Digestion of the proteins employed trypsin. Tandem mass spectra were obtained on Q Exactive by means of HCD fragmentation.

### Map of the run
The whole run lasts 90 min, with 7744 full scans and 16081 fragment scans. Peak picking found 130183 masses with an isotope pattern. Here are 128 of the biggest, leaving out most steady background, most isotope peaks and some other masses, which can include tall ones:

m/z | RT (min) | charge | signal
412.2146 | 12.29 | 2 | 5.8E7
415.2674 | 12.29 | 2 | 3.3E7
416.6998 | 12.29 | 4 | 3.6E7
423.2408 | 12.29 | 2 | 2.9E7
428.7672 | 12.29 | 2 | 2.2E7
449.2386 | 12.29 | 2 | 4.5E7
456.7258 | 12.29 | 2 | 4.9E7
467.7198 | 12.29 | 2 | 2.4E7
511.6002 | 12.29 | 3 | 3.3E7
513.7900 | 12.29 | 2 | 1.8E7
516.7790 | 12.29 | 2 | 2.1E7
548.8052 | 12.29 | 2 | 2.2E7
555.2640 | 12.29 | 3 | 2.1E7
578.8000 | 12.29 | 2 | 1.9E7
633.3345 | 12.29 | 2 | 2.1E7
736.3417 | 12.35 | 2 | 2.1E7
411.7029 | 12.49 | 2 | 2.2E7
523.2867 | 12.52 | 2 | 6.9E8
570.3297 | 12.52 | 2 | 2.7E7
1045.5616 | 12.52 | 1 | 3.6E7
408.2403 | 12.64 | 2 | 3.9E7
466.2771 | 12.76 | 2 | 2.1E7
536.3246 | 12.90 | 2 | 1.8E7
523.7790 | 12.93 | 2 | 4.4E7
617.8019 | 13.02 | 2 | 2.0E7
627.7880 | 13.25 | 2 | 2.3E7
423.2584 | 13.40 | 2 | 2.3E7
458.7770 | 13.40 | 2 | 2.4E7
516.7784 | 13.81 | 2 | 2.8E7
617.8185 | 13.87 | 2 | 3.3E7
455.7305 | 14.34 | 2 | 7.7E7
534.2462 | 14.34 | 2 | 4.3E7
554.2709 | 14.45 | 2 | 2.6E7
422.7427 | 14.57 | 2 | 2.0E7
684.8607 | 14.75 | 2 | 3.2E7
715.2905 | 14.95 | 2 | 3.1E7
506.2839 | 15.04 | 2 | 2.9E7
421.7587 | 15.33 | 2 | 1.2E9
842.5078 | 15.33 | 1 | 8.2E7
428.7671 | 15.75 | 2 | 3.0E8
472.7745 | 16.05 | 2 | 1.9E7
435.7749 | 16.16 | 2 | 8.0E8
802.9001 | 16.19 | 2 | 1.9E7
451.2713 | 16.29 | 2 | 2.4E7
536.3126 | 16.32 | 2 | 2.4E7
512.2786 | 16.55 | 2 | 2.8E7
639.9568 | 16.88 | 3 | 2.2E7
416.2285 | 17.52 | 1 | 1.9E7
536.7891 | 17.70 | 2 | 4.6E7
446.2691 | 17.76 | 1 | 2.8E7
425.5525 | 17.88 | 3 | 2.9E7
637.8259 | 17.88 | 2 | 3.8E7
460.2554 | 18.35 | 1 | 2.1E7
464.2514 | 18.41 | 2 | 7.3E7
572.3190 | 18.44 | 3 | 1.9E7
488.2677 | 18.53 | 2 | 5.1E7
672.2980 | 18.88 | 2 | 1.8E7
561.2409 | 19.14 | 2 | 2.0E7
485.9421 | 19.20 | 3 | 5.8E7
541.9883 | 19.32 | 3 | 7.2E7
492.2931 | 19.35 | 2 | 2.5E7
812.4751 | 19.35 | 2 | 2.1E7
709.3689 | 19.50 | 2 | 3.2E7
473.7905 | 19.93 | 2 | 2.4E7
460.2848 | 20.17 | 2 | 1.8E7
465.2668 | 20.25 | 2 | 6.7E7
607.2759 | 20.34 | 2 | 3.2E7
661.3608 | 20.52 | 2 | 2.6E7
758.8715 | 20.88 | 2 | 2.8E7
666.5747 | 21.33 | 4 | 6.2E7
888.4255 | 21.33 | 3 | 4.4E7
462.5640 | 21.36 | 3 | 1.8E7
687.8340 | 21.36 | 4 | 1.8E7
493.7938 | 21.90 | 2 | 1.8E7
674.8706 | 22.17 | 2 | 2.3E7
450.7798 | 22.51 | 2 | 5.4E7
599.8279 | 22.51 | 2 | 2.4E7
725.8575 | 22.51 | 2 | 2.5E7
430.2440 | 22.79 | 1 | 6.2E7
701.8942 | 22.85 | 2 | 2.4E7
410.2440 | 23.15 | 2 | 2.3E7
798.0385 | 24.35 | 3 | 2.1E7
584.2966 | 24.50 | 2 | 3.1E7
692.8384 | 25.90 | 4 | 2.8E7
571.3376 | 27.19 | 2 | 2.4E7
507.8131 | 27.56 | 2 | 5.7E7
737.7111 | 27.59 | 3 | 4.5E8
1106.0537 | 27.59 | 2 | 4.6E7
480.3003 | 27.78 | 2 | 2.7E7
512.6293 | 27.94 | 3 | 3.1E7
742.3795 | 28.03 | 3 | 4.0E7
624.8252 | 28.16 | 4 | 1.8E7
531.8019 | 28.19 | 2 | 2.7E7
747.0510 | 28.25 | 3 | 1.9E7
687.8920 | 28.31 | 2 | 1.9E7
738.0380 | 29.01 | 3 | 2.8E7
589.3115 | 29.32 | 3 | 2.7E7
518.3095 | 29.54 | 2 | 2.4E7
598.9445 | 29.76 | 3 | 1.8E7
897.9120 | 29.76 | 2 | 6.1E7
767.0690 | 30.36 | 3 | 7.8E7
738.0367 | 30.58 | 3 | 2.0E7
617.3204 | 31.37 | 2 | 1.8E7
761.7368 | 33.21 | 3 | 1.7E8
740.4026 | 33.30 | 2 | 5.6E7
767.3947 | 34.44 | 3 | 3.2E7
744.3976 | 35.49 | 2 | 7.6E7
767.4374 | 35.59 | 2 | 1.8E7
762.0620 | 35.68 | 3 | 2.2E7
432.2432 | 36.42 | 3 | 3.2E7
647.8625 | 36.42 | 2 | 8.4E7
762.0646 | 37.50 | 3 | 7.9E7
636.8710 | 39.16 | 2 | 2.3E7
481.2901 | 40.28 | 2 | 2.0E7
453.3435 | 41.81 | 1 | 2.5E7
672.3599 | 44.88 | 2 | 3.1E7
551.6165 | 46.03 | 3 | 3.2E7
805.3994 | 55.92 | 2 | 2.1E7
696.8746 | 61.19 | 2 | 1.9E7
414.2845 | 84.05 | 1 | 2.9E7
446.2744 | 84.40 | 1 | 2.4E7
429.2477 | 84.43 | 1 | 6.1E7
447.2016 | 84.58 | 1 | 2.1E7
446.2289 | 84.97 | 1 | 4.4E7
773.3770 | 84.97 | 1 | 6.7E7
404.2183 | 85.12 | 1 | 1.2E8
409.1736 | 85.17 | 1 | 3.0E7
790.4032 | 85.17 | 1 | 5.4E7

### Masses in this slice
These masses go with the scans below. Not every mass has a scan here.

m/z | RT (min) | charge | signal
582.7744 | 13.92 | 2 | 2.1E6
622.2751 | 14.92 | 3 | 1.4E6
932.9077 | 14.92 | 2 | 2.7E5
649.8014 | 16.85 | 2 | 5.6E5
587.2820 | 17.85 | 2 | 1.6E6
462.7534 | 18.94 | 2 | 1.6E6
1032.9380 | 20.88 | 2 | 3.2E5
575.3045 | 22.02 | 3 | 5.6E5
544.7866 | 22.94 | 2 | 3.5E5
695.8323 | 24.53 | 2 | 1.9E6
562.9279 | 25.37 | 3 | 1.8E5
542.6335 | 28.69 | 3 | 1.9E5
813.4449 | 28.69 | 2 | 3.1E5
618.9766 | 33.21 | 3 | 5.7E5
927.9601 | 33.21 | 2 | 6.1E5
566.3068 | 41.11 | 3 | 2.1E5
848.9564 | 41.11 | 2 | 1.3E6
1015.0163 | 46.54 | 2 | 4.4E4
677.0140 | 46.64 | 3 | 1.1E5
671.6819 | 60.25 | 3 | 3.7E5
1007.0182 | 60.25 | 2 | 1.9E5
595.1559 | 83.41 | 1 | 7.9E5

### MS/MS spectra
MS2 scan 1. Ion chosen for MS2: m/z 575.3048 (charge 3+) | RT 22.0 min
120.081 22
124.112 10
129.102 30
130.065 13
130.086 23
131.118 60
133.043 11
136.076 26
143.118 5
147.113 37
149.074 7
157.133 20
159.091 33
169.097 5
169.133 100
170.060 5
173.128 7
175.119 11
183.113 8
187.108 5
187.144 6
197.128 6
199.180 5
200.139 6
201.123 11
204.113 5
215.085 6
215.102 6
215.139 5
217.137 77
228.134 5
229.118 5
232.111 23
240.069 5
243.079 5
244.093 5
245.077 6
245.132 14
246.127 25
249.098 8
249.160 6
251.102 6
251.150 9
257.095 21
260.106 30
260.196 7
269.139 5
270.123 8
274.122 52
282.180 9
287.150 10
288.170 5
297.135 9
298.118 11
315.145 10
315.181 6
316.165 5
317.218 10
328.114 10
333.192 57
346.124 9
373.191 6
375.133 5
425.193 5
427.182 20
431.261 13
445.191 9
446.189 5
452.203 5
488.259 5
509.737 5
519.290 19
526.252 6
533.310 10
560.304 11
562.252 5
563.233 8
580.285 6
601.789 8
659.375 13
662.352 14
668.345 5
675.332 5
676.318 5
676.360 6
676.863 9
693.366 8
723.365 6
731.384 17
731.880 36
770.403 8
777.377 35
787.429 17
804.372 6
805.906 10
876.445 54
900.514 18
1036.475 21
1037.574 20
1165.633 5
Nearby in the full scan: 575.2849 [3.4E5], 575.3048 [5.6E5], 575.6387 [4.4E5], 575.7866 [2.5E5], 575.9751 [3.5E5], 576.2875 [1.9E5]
Likeliest peptide: IMQWQHLQVENGLK (prob. 0.99)
Marked peaks: 129.102 y1-H2O | 130.086 y1-NH3 | 147.113 y1 | 159.091 Imm-W | 217.137 a2 | 245.132 b2 | 260.196 y2 | 317.218 y3 | 373.191 b3 | 431.261 y4 | 446.189 internal MQW | 452.203 internal WQH | 519.290 y9++ | 560.304 y5 | 659.375 y6 | 676.360 y11++ | 676.863 y11++ M+1 | 731.384 y12-H2O++ | 731.880 y12-NH3++ | 770.403 y7-NH3 | 787.429 y7 | 805.906 y13++ | 900.514 y8 | 1037.574 y9 | 1165.633 y10

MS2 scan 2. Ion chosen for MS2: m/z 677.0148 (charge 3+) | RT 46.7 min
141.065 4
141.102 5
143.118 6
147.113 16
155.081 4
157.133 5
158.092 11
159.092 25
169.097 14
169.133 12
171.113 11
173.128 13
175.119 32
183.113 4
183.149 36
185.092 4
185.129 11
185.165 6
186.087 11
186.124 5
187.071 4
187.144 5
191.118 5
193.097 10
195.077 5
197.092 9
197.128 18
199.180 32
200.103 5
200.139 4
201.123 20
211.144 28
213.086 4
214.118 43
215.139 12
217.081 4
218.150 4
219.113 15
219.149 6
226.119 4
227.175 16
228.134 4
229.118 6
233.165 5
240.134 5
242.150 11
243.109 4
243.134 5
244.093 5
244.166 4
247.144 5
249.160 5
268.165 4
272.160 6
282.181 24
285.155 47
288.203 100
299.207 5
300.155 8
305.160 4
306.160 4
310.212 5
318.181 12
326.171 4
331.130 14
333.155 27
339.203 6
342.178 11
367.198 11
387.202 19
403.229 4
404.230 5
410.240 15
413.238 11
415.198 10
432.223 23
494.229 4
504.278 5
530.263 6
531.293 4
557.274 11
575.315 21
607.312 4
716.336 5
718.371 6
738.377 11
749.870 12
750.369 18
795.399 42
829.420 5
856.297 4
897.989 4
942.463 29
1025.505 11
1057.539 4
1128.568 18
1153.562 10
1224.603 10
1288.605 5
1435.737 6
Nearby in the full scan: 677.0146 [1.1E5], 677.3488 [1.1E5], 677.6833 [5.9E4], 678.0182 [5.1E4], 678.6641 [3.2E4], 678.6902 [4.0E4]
Likeliest peptide: VNAFVPLAQM[+15.9949]FGYATDLR (prob. 0.99)
Marked peaks: 158.092 y1-NH3 | 175.119 y1 | 186.124 a2 | 197.092 b2-NH3 | 214.118 b2 | 282.181 internal PLA | 285.155 b3 | 288.203 y2 | 310.212 internal VPL | 318.181 internal AFV | 333.155 internal NAF | 403.229 y3 | 404.230 a4 | 410.240 internal PLAQ | 415.198 b4-NH3 | 432.223 b4 | 504.278 y4 | 531.293 b5 | 557.274 internal PLAQM[+15.9949] | 575.315 y5 | 738.377 y6 | 749.870 y13++ | 750.369 y13++ M+1 | 795.399 y7 | 942.463 y8 | 1025.505 y9-CH4SO | 1153.562 y10-CH4SO | 1224.603 y11-CH4SO | 1288.605 y11

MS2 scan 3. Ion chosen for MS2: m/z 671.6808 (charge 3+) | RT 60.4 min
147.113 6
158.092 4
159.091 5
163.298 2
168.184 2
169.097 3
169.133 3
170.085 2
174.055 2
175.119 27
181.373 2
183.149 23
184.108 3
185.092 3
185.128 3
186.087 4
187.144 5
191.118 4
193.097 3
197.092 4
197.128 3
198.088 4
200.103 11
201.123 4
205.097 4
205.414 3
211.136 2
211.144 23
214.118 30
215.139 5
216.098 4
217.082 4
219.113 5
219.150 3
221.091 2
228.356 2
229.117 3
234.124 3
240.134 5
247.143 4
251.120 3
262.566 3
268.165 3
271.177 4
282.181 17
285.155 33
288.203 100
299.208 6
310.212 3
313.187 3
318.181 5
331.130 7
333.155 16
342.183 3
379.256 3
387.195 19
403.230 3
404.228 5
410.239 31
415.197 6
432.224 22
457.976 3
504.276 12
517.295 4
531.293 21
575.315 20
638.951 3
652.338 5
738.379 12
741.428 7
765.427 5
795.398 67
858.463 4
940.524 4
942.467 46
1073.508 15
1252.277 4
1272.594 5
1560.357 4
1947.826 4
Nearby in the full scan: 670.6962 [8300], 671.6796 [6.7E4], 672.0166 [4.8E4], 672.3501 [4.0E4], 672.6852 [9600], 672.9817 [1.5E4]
Against scan 2, the neutral mass is about 16.00 Da lighter. The peaks in common include scan 2's y1, y2, y3, y4, y5, y6, y7 and y8. Moved by the same mass: scan 2's y11 to 1272.594.
Likeliest peptide: VNAFVPLAQMFGYATDLR (prob. 0.99)
Marked peaks: 158.092 y1-NH3 | 169.133 internal VP-CO | 175.119 y1 | 183.149 internal PL-CO | 185.128 internal LA | 186.087 internal NA | 191.118 internal AF-CO | 193.097 internal GY-CO | 197.092 b2-NH3 | 197.128 internal VP | 200.103 internal AQ | 201.123 internal DL-CO | 205.097 internal FG | 211.144 internal PL | 214.118 b2 | 217.082 internal TD | 219.113 internal AF | 219.150 internal FV-CO | 221.091 internal GY | 229.117 internal DL | 247.143 internal FV | 271.177 y2-NH3 | 282.181 internal PLA | 285.155 b3 | 288.203 y2 | 310.212 internal VPL | 313.187 internal LAQ | 318.181 internal AFV | 333.155 internal NAF | 403.230 y3 | 404.228 a4 | 410.239 internal PLAQ | 415.197 b4-NH3 | 432.224 b4 | 504.276 y4 | 531.293 b5 | 575.315 y5 | 738.379 y6 | 741.428 b7 | 795.398 y7 | 940.524 b9 | 942.467 y8 | 1073.508 y9 | 1272.594 y11

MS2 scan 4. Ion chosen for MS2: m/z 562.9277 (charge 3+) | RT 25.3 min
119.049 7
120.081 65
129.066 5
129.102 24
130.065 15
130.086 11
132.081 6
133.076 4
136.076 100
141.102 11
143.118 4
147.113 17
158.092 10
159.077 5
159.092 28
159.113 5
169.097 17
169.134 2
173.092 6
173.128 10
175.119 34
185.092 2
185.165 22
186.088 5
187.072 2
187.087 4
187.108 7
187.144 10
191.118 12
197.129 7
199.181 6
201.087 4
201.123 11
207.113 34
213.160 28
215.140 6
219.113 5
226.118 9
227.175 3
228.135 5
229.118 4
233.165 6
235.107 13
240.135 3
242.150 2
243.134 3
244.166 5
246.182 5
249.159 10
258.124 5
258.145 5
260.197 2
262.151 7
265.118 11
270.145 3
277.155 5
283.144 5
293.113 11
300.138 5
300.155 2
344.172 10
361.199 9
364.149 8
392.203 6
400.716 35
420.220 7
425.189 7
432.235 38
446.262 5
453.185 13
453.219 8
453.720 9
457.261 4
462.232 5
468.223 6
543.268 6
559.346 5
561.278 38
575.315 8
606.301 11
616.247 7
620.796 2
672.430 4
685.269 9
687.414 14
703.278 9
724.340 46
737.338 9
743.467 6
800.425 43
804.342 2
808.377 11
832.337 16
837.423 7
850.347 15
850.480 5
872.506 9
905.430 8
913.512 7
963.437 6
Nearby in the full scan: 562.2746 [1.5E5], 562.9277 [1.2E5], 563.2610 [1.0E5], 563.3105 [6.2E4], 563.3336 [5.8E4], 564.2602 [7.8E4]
Likeliest peptide: SNNHYSFIYEAWR (prob. 0.99)
Marked peaks: 120.081 Imm-F | 136.076 Imm-Y | 158.092 y1-NH3 | 159.092 Imm-W | 173.092 internal EA-CO | 175.119 y1 | 201.087 internal EA | 207.113 internal SF-CO | 235.107 internal SF | 249.159 internal IY-CO | 258.124 internal AW | 265.118 internal YE-CO | 277.155 internal IY | 293.113 internal YE | 344.172 y2-NH3 | 361.199 y2 | 364.149 internal YEA | 425.189 a4 | 432.235 y3 | 453.185 b4 | 543.268 y4-H2O | 561.278 y4 | 616.247 b5 | 685.269 b6-H2O | 703.278 b6 | 724.340 y5 | 832.337 b7-H2O | 837.423 y6 | 850.347 b7 | 963.437 b8

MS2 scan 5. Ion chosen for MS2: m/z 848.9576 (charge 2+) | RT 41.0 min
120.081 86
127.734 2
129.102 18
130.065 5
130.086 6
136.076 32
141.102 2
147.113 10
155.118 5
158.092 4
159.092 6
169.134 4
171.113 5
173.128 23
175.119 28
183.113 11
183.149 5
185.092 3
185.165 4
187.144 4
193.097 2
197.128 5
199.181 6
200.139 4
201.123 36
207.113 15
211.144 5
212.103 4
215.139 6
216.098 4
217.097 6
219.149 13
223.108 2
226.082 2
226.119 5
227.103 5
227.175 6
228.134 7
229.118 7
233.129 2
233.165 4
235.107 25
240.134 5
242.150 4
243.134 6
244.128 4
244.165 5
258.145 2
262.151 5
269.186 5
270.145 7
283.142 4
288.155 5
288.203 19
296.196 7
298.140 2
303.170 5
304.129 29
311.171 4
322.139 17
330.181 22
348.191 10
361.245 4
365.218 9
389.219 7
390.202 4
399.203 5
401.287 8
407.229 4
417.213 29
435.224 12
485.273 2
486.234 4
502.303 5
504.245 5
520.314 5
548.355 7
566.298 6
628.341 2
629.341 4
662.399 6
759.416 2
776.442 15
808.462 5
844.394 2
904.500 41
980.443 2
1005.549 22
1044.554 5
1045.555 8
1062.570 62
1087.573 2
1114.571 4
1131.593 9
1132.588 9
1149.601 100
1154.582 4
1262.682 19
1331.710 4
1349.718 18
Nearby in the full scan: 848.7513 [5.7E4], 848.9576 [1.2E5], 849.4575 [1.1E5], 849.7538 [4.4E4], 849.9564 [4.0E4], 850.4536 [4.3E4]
Likeliest peptide: ISFSLSGTGANNFILR (prob. 0.99)
Marked peaks: 120.081 Imm-F | 158.092 y1-NH3 | 173.128 a2 | 175.119 y1 | 183.113 b2-H2O | 199.181 internal IL-CO | 201.123 b2 | 207.113 internal SF-CO | 216.098 internal GTG | 217.097 internal SF-H2O | 227.175 internal IL | 235.107 internal SF | 240.134 internal LSG-H2O | 258.145 internal LSG | 270.145 internal SLS-H2O | 288.155 internal SLS | 288.203 y2 | 304.129 internal SFS-H2O | 322.139 internal SFS | 330.181 b3-H2O | 348.191 b3 | 401.287 y3 | 407.229 a4 | 417.213 b4-H2O | 435.224 b4 | 548.355 y4 | 566.298 y11-H2O++ | 662.399 y5 | 759.416 y6-NH3 | 776.442 y6 | 904.500 y8 | 1005.549 y9 | 1044.554 y10-H2O | 1062.570 y10 | 1131.593 y11-H2O | 1132.588 y11-H2O M+1 | 1149.601 y11 | 1262.682 y12 | 1331.710 y13-H2O | 1349.718 y13

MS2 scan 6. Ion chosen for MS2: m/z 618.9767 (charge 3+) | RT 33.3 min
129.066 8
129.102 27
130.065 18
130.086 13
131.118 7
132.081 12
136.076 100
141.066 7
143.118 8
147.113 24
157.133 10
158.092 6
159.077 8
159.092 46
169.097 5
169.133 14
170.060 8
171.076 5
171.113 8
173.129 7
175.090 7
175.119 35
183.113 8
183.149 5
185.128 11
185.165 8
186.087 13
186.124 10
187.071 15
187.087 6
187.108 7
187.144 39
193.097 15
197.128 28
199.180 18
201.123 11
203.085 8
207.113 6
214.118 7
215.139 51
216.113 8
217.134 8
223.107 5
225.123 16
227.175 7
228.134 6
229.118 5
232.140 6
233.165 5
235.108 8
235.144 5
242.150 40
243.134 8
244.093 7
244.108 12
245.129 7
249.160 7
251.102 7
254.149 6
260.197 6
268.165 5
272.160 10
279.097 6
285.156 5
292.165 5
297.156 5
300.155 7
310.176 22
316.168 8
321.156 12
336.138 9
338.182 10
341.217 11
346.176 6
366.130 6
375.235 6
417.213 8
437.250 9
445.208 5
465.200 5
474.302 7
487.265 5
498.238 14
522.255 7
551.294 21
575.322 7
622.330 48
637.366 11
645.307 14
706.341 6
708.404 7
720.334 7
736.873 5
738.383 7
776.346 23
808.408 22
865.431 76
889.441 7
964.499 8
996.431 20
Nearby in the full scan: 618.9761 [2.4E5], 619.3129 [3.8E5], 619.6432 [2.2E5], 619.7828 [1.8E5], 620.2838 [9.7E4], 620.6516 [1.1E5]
Likeliest peptide: IQVSYDANVGWANVYR (prob. 0.99)
Marked peaks: 136.076 Imm-Y | 158.092 y1-NH3 | 159.092 Imm-W | 175.119 y1 | 225.123 b2-NH3 | 242.150 b2 | 285.156 internal ANV | 321.156 y2-NH3 | 338.182 y2 | 341.217 b3 | 366.130 internal SYD | 437.250 y3 | 465.200 internal VSYD | 551.294 y4 | 622.330 y5 | 706.341 b6 | 808.408 y6 | 865.431 y7 | 964.499 y8

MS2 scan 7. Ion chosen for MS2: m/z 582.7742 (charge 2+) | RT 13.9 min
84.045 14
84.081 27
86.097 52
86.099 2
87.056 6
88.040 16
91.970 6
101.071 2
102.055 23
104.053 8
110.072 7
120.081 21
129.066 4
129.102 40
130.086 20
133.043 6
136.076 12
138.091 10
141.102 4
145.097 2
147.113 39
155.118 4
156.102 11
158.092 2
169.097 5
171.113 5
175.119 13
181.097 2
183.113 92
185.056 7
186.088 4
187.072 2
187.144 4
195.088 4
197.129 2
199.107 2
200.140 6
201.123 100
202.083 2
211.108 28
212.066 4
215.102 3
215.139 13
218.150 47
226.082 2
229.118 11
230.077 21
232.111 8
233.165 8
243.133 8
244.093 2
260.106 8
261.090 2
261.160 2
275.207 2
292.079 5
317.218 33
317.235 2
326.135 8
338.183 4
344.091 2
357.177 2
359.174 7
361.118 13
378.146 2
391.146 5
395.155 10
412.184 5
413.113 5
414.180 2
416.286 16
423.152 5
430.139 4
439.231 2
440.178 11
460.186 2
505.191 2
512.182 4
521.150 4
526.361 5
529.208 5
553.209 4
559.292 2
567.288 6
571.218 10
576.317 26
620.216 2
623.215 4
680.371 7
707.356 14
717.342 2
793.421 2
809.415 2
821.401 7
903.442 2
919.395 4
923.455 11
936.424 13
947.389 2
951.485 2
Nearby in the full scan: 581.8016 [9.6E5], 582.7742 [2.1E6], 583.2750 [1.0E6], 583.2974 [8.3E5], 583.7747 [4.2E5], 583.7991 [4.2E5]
Likeliest peptide: EVDNMC[+57.0215]VVAK (prob. 0.99)
Marked peaks: 84.045 Imm-E-H2O | 84.081 Imm-K-NH3 | 87.056 Imm-N | 88.040 Imm-D | 102.055 a1 | 104.053 Imm-M | 129.102 y1-H2O | 130.086 y1-NH3 | 133.043 Imm-C(cam) | 147.113 y1 | 171.113 internal VA | 200.140 y2-H2O | 201.123 a2 | 202.083 internal DN-CO | 211.108 b2-H2O | 215.102 internal VD | 218.150 y2 | 229.118 b2 | 230.077 internal DN | 232.111 internal C[+57.0215]V-CO | 260.106 internal C[+57.0215]V | 292.079 internal MC[+57.0215] | 317.218 y3 | 326.135 b3-H2O | 359.174 internal C[+57.0215]VV | 361.118 internal DNM | 391.146 internal MC[+57.0215]V | 416.286 y4 | 440.178 b4-H2O | 460.186 internal VDNM | 505.191 internal NMC[+57.0215]V | 521.150 internal DNMC[+57.0215] | 559.292 y5-NH3 | 571.218 b5-H2O | 576.317 y5 | 707.356 y6 | 821.401 y7 | 919.395 y8-NH3 | 936.424 y8 | 947.389 b8

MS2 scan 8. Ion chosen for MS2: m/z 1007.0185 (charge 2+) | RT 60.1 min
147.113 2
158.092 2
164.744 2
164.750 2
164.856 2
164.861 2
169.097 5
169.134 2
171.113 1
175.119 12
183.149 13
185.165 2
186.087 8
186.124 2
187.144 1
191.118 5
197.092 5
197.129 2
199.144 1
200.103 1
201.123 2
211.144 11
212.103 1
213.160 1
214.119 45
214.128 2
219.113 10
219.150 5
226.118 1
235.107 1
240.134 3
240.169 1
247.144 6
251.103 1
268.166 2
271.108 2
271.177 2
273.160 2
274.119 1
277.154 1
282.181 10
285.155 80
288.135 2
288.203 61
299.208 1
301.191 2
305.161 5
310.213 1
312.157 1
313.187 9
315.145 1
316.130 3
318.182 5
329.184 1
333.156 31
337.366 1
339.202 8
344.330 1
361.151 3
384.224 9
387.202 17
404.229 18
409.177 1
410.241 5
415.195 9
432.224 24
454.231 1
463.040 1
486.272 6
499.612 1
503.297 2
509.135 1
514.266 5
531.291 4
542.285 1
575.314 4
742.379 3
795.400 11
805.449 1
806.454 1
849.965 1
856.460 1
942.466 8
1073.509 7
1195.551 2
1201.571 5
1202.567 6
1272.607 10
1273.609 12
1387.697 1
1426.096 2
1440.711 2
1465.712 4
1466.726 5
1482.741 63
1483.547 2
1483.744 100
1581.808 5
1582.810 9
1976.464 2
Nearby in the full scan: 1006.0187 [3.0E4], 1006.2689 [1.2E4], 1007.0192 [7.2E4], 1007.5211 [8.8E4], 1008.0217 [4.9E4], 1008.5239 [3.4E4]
Same neutral mass as scan 3, at another charge and at about the same time. Recurring here: that scan's b5, y1, y2, y5, y7, y8, y9 and y11.
Likeliest peptide: VNAFVPLAQMFGYATDLR (prob. 0.99)
Marked peaks: 158.092 y1-NH3 | 169.134 internal VP-CO | 175.119 y1 | 183.149 internal PL-CO | 186.087 internal NA | 186.124 a2 | 191.118 internal AF-CO | 197.092 b2-NH3 | 197.129 internal VP | 200.103 internal AQ | 211.144 internal PL | 214.119 b2 | 219.113 internal AF | 219.150 internal FV-CO | 235.107 internal YA | 247.144 internal FV | 271.177 y2-NH3 | 282.181 internal PLA | 285.155 b3 | 288.203 y2 | 310.213 internal VPL | 313.187 internal LAQ | 318.182 internal AFV | 333.156 internal NAF | 404.229 a4 | 410.241 internal PLAQ | 415.195 b4-NH3 | 432.224 b4 | 486.272 y4-H2O | 503.297 a5 | 514.266 b5-NH3 | 531.291 b5 | 575.314 y5 | 795.400 y7 | 942.466 y8 | 1073.509 y9 | 1201.571 y10 | 1202.567 y10 M+1 | 1272.607 y11 | 1273.609 y11 M+1 | 1465.712 y13-NH3 | 1466.726 y13-NH3 M+1 | 1482.741 y13 | 1483.744 y13 M+1 | 1581.808 y14 | 1582.810 y14 M+1

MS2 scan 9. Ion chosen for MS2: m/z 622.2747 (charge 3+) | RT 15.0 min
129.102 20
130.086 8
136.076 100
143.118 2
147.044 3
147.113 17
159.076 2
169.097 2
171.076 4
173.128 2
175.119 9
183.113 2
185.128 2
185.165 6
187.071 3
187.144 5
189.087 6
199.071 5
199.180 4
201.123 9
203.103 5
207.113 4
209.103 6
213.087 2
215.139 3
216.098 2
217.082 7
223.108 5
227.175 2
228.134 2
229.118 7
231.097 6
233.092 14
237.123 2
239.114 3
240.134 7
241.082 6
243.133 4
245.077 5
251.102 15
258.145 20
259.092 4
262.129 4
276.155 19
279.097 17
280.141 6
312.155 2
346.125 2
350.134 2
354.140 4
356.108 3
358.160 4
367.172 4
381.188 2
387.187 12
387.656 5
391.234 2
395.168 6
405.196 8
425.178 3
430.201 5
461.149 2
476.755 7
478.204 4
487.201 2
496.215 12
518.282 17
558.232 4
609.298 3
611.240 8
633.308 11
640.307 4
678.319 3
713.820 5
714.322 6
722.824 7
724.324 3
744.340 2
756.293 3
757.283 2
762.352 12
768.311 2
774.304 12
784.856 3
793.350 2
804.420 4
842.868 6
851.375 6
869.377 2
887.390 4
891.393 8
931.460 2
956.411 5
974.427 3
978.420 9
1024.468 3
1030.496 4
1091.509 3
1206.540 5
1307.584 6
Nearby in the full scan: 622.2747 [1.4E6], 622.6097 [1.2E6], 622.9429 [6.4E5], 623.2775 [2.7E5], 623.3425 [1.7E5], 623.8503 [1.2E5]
Likeliest peptide: YDAAHTDLSEEDLEEK (prob. 0.99)
Marked peaks: 129.102 y1-H2O | 130.086 y1-NH3 | 136.076 Imm-Y | 147.113 y1 | 159.076 internal DA-CO | 173.128 internal LS-CO | 183.113 internal LS-H2O | 187.071 internal DA | 189.087 internal TD-CO | 199.071 internal TD-H2O | 201.123 internal LS | 203.103 y3++ | 209.103 internal AH | 215.139 internal LE-CO | 217.082 internal TD | 229.118 internal DL | 231.097 internal EE-CO | 239.114 internal HT | 241.082 internal EE-H2O | 243.133 internal LE | 245.077 internal ED | 251.102 a2 | 258.145 y2-H2O | 259.092 internal EE | 276.155 y2 | 279.097 b2 | 280.141 internal AAH | 346.125 internal SEE | 350.134 b3 | 354.140 internal HTD | 358.160 internal EDL | 381.188 internal AAHT | 387.187 y3-H2O | 387.656 b7++ | 395.168 internal DAAH | 405.196 y3 | 425.178 internal AHTD | 461.149 internal SEED | 487.201 internal EEDL | 518.282 y4 | 558.232 b5 | 633.308 y5 | 713.820 y12-H2O++ | 714.322 y12-H2O++ M+1 | 722.824 y12++ | 744.340 y6-H2O | 756.293 b7-H2O | 762.352 y6 | 774.304 b7 | 784.856 y14-H2O++ | 842.868 y15-NH3++ | 851.375 y15++ | 869.377 b8-H2O | 887.390 b8 | 891.393 y7 | 956.411 b9-H2O | 974.427 b9 | 978.420 y8 | 1091.509 y9 | 1206.540 y10 | 1307.584 y11

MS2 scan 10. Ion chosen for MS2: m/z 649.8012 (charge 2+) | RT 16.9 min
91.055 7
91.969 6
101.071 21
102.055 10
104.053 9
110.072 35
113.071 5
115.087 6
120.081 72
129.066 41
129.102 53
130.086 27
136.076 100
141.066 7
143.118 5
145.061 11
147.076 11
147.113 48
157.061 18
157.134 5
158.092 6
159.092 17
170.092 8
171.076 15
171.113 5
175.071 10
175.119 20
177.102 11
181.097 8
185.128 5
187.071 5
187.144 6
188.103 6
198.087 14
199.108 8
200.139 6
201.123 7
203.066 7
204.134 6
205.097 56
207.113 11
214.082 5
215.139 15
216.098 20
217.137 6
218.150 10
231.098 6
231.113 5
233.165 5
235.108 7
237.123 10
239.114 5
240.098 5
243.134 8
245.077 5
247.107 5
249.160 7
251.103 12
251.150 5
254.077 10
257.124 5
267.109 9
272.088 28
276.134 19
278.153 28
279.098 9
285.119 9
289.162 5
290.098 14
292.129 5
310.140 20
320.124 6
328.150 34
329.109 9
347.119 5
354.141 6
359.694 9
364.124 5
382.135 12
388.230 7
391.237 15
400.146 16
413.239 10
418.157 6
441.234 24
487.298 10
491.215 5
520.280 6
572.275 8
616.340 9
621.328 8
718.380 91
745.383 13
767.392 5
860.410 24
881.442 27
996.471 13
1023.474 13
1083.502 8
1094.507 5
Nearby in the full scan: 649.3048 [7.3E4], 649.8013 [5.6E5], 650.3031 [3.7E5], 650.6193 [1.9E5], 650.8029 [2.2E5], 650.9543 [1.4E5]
Likeliest peptide: AGSSN[+0.9840]YPTEIMK (prob. 0.99)
Marked peaks: 101.071 a2 | 102.055 Imm-E | 104.053 Imm-M | 129.066 b2 | 129.102 y1-H2O | 130.086 y1-NH3 | 136.076 Imm-Y | 147.113 y1 | 188.103 a3 | 198.087 b3-H2O | 216.098 b3 | 272.088 internal SSN[+0.9840]-H2O | 278.153 y2 | 285.119 b4-H2O | 290.098 internal SSN[+0.9840] | 310.140 internal PTE-H2O | 328.150 internal PTE | 347.119 internal GSSN[+0.9840] | 359.694 y6++ | 391.237 y3 | 400.146 b5-H2O | 418.157 b5 | 441.234 internal PTEI | 491.215 internal YPTE | 520.280 y4 | 572.275 internal PTEIM | 621.328 y5 | 718.380 y6 | 881.442 y7 | 996.471 y8 | 1083.502 y9

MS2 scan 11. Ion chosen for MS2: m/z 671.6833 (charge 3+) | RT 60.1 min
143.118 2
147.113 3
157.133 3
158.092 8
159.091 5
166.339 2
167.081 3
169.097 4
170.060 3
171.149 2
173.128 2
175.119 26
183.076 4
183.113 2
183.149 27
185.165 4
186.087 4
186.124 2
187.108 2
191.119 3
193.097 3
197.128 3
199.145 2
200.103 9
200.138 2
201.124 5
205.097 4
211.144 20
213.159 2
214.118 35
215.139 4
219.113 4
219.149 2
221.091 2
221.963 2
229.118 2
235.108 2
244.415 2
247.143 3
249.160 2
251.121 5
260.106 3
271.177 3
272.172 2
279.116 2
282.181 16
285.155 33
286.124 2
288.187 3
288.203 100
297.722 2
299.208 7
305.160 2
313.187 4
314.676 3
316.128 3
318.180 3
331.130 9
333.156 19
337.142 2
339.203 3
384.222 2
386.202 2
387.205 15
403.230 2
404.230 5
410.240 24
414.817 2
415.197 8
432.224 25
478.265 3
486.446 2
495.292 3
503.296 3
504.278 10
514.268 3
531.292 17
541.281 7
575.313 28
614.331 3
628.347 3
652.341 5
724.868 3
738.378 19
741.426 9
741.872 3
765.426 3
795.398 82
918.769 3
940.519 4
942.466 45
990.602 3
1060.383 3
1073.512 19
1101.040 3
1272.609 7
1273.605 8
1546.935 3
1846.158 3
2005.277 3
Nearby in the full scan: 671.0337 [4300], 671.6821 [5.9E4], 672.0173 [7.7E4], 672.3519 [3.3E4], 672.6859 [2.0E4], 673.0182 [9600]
Same neutral mass as scan 8, at another charge and at about the same time. The peaks in common include scan 8's b5, y1, y2, y5, y7, y8, y9 and y11.
Likeliest peptide: VNAFVPLAQMFGYATDLR (prob. 0.99)
Marked peaks: 158.092 y1-NH3 | 175.119 y1 | 183.149 internal PL-CO | 186.087 internal NA | 186.124 a2 | 191.119 internal AF-CO | 193.097 internal GY-CO | 197.128 internal VP | 200.103 internal AQ | 201.124 internal DL-CO | 205.097 internal FG | 211.144 internal PL | 214.118 b2 | 219.113 internal AF | 219.149 internal FV-CO | 221.091 internal GY | 229.118 internal DL | 235.108 internal YA | 247.143 internal FV | 251.121 internal MF-CO | 260.106 internal QM | 271.177 y2-NH3 | 279.116 internal MF | 282.181 internal PLA | 285.155 b3 | 288.203 y2 | 313.187 internal LAQ | 318.180 internal AFV | 333.156 internal NAF | 386.202 y3-NH3 | 403.230 y3 | 404.230 a4 | 410.240 internal PLAQ | 415.197 b4-NH3 | 432.224 b4 | 503.296 a5 | 504.278 y4 | 514.268 b5-NH3 | 531.292 b5 | 541.281 internal PLAQM | 575.313 y5 | 628.347 b6 | 738.378 y6 | 741.426 b7 | 741.872 y13++ | 795.398 y7 | 940.519 b9 | 942.466 y8 | 1073.512 y9 | 1272.609 y11 | 1273.605 y11 M+1

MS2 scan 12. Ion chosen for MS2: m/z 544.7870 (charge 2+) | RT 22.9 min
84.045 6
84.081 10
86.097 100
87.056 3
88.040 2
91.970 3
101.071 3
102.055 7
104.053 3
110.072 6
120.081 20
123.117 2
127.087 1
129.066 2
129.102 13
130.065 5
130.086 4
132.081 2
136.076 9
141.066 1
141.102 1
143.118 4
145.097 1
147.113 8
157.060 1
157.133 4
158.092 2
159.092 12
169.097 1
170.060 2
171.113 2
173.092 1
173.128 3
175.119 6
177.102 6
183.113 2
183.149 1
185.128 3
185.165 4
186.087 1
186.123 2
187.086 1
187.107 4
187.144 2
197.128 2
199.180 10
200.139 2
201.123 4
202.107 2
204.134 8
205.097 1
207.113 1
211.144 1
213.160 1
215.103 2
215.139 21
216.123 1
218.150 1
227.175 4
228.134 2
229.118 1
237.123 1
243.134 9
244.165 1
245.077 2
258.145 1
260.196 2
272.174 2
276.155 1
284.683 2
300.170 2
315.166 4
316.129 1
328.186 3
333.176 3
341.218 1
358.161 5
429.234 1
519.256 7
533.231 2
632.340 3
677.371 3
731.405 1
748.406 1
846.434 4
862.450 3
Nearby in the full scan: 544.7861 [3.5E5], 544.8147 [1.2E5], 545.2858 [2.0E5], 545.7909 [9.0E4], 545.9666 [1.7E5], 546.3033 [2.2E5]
Likeliest peptide: LEDVIWEGK (prob. 0.99)
Marked peaks: 84.045 Imm-E-H2O | 84.081 Imm-K-NH3 | 86.097 Imm-L/I | 88.040 Imm-D | 102.055 Imm-E | 129.102 y1-H2O | 130.086 y1-NH3 | 147.113 y1 | 159.092 Imm-W | 185.165 internal VI-CO | 186.123 y2-H2O | 187.107 y2-NH3 | 204.134 y2 | 213.160 internal VI | 215.103 internal DV | 215.139 a2 | 243.134 b2 | 245.077 internal ED | 272.174 internal IW-CO | 300.170 internal IW | 315.166 y3-H2O | 316.129 internal WE | 328.186 internal DVI | 333.176 y3 | 358.161 b3 | 519.256 y4 | 632.340 y5 | 731.405 y6 | 846.434 y7

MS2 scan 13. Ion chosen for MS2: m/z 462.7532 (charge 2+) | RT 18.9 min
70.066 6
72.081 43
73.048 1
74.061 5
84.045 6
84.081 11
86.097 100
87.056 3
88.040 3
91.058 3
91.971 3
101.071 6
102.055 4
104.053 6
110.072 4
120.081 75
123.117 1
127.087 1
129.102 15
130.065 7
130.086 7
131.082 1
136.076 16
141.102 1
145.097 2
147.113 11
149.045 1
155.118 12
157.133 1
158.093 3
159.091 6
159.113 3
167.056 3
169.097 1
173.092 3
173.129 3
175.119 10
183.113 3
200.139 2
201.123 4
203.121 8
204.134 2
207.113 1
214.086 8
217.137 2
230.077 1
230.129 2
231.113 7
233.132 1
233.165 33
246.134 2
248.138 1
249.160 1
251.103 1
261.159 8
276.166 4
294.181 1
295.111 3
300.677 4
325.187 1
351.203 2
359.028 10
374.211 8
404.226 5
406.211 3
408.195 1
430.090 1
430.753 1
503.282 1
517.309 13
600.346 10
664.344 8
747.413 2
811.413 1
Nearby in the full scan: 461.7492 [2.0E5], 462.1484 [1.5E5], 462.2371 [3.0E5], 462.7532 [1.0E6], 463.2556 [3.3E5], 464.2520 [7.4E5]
Likeliest peptide: LFM[+15.9949]LQTR (prob. 0.85); other (prob. 0.15)
Marked peaks: 74.061 Imm-T | 84.045 Imm-Q-NH3 | 86.097 Imm-L/I | 101.071 Imm-Q | 104.053 Imm-M | 120.081 Imm-F | 158.093 y1-NH3 | 175.119 y1 | 233.165 a2 | 261.159 b2 | 276.166 y2 | 295.111 internal FM[+15.9949] | 374.211 y6-CH4SO++ | 404.226 y3 | 406.211 y6++ | 408.195 b3 | 430.753 p-CH4SO++ | 517.309 y4 | 600.346 y5-CH4SO | 664.344 y5 | 747.413 y6-CH4SO | 811.413 y6

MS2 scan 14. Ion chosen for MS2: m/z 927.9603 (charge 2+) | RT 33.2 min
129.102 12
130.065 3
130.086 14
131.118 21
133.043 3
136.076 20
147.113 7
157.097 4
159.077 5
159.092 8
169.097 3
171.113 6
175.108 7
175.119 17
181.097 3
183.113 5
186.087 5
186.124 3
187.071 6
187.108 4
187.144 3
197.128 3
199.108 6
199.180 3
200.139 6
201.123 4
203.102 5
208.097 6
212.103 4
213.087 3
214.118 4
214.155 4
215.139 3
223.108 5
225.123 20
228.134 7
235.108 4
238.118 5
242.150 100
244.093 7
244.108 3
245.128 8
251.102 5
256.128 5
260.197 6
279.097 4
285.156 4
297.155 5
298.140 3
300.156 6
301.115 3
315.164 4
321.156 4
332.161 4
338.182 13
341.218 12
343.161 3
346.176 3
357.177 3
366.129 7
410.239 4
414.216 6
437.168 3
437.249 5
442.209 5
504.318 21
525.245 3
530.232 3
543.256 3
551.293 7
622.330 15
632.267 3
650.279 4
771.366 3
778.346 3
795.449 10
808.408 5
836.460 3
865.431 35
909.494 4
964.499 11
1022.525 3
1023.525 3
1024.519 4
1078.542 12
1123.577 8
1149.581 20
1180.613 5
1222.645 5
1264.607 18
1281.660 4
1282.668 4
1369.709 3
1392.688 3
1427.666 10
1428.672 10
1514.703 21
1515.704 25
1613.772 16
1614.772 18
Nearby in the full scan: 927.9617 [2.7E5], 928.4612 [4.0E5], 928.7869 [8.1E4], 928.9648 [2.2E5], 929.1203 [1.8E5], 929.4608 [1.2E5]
Same neutral mass as scan 6, at another charge and at about the same time. The peaks in common include scan 6's y1, y2, y3, y4, y5, y6, y7 and y8.
Likeliest peptide: IQVSYDANVGWANVYR (prob. 0.99)
Marked peaks: 129.102 internal VG-CO | 136.076 Imm-Y | 157.097 internal VG | 159.077 internal DA-CO | 159.092 Imm-W | 169.097 internal VS-H2O | 175.119 y1 | 186.087 internal AN | 186.124 internal NV-CO | 187.071 internal DA | 187.108 internal VS | 200.139 internal QV-CO | 214.118 internal NV | 214.155 a2 | 223.108 internal SY-CO | 225.123 b2-NH3 | 228.134 internal QV | 242.150 b2 | 244.108 internal GW | 251.102 internal SY | 279.097 internal YD | 285.156 internal ANV | 297.155 internal QVS-H2O | 301.115 internal DAN | 315.164 internal QVS | 321.156 y2-NH3 | 338.182 y2 | 341.218 b3 | 366.129 internal SYD | 410.239 b4-H2O | 414.216 internal VGWA | 437.168 internal SYDA | 437.249 y3 | 551.293 y4 | 622.330 y5 | 808.408 y6 | 865.431 y7 | 964.499 y8 | 1078.542 y9 | 1149.581 y10 | 1264.607 y11 | 1427.666 y12 | 1428.672 y12 M+1 | 1514.703 y13 | 1515.704 y13 M+1 | 1613.772 y14 | 1614.772 y14 M+1

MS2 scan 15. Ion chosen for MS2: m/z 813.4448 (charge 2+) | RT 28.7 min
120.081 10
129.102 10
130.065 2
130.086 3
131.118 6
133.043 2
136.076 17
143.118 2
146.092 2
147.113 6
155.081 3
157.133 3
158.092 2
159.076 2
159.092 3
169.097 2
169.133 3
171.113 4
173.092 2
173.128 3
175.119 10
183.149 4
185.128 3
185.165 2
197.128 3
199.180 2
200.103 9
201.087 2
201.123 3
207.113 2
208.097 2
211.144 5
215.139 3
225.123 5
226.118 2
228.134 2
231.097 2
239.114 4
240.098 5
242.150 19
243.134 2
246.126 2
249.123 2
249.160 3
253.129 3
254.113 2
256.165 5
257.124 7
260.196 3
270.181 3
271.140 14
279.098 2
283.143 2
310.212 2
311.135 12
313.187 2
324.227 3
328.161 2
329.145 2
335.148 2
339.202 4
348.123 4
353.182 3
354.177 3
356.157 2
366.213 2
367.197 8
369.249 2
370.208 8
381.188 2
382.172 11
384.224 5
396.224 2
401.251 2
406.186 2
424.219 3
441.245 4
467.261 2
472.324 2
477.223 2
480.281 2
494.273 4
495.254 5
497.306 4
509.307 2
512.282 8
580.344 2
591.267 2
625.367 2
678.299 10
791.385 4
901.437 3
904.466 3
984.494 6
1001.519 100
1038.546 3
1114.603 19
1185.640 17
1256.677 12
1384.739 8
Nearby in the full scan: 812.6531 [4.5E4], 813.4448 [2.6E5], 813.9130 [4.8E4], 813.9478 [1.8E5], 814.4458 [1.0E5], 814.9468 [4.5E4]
Likeliest peptide: LQQAALPLLSNAAC[+57.0215]R (prob. 0.99)
Marked peaks: 133.043 Imm-C(cam) | 157.133 internal AL-CO | 158.092 y1-NH3 | 173.128 internal LS-CO | 175.119 y1 | 183.149 internal LP-CO | 185.128 internal AL | 200.103 internal QA | 201.123 internal LS | 211.144 internal LP | 225.123 b2-NH3 | 242.150 b2 | 256.165 internal AAL | 257.124 internal QQ | 271.140 internal QAA | 324.227 internal LPL | 328.161 internal QQA | 335.148 y2 | 353.182 b3-NH3 | 370.208 b3 | 384.224 internal QAAL | 406.186 y3 | 424.219 b4-NH3 | 441.245 b4 | 477.223 y4 | 494.273 b5-H2O | 495.254 b5-NH3 | 512.282 b5 | 591.267 y5 | 625.367 b6 | 678.299 y6 | 791.385 y7 | 904.466 y8 | 984.494 y9-NH3 | 1001.519 y9 | 1114.603 y10 | 1185.640 y11 | 1256.677 y12 | 1384.739 y13

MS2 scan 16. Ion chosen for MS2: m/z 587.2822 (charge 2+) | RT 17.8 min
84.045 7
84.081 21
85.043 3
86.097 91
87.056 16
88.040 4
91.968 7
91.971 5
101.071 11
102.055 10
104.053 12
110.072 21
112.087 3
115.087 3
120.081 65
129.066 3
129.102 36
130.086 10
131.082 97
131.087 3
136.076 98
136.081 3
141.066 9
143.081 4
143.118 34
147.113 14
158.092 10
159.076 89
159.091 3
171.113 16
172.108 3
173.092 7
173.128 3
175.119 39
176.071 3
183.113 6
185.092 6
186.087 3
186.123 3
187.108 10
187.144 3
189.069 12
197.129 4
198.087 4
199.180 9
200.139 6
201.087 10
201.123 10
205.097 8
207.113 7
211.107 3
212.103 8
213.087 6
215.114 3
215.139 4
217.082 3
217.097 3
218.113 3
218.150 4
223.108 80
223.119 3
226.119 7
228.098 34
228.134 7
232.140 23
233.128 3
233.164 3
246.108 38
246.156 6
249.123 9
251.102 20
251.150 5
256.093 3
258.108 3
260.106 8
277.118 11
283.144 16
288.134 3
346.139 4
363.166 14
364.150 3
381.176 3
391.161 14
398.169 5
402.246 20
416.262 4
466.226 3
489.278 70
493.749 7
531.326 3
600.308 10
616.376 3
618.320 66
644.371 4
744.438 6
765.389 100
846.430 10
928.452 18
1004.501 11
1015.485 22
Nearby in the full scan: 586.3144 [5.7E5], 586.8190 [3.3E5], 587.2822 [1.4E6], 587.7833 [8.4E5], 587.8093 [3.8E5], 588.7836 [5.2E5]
Likeliest peptide: SASYFESGIGR (prob. 0.99)
Marked peaks: 84.045 Imm-E-H2O | 86.097 Imm-L/I | 102.055 Imm-E | 112.087 Imm-R-NH3 | 120.081 Imm-F | 131.082 a2 | 136.076 Imm-Y | 141.066 b2-H2O | 143.118 internal GI-CO | 158.092 y1-NH3 | 159.076 b2 | 171.113 internal GI | 175.119 y1 | 215.114 y2-NH3 | 217.082 internal ES | 218.113 a3 | 223.108 internal SY-CO | 228.098 b3-H2O | 228.134 internal GIG | 232.140 y2 | 246.108 b3 | 249.123 internal FE-CO | 251.102 internal SY | 277.118 internal FE | 346.139 internal FES-H2O | 364.150 internal FES | 391.161 b4-H2O | 398.169 internal SYF | 402.246 y4 | 489.278 y5 | 600.308 y6-H2O | 618.320 y6 | 765.389 y7 | 928.452 y8 | 1015.485 y9

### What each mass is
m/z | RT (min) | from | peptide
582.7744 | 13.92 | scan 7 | EVDNMC[+57.0215]VVAK
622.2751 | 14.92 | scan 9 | YDAAHTDLSEEDLEEK
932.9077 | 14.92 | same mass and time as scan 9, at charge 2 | YDAAHTDLSEEDLEEK
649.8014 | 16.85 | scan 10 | AGSSN[+0.9840]YPTEIMK
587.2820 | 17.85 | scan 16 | SASYFESGIGR
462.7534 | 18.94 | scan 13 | LFM[+15.9949]LQTR
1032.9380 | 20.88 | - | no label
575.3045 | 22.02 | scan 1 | IMQWQHLQVENGLK
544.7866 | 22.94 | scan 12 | LEDVIWEGK
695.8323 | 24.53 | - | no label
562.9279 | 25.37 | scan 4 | SNNHYSFIYEAWR
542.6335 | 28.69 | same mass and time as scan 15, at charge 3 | LQQAALPLLSNAAC[+57.0215]R
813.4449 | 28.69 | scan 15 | LQQAALPLLSNAAC[+57.0215]R
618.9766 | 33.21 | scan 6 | IQVSYDANVGWANVYR
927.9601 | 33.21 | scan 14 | IQVSYDANVGWANVYR
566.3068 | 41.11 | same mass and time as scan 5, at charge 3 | ISFSLSGTGANNFILR
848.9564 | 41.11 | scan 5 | ISFSLSGTGANNFILR
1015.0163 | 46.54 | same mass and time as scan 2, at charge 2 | VNAFVPLAQM[+15.9949]FGYATDLR
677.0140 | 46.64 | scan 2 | VNAFVPLAQM[+15.9949]FGYATDLR
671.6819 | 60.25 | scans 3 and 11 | VNAFVPLAQMFGYATDLR
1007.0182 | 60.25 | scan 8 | VNAFVPLAQMFGYATDLR
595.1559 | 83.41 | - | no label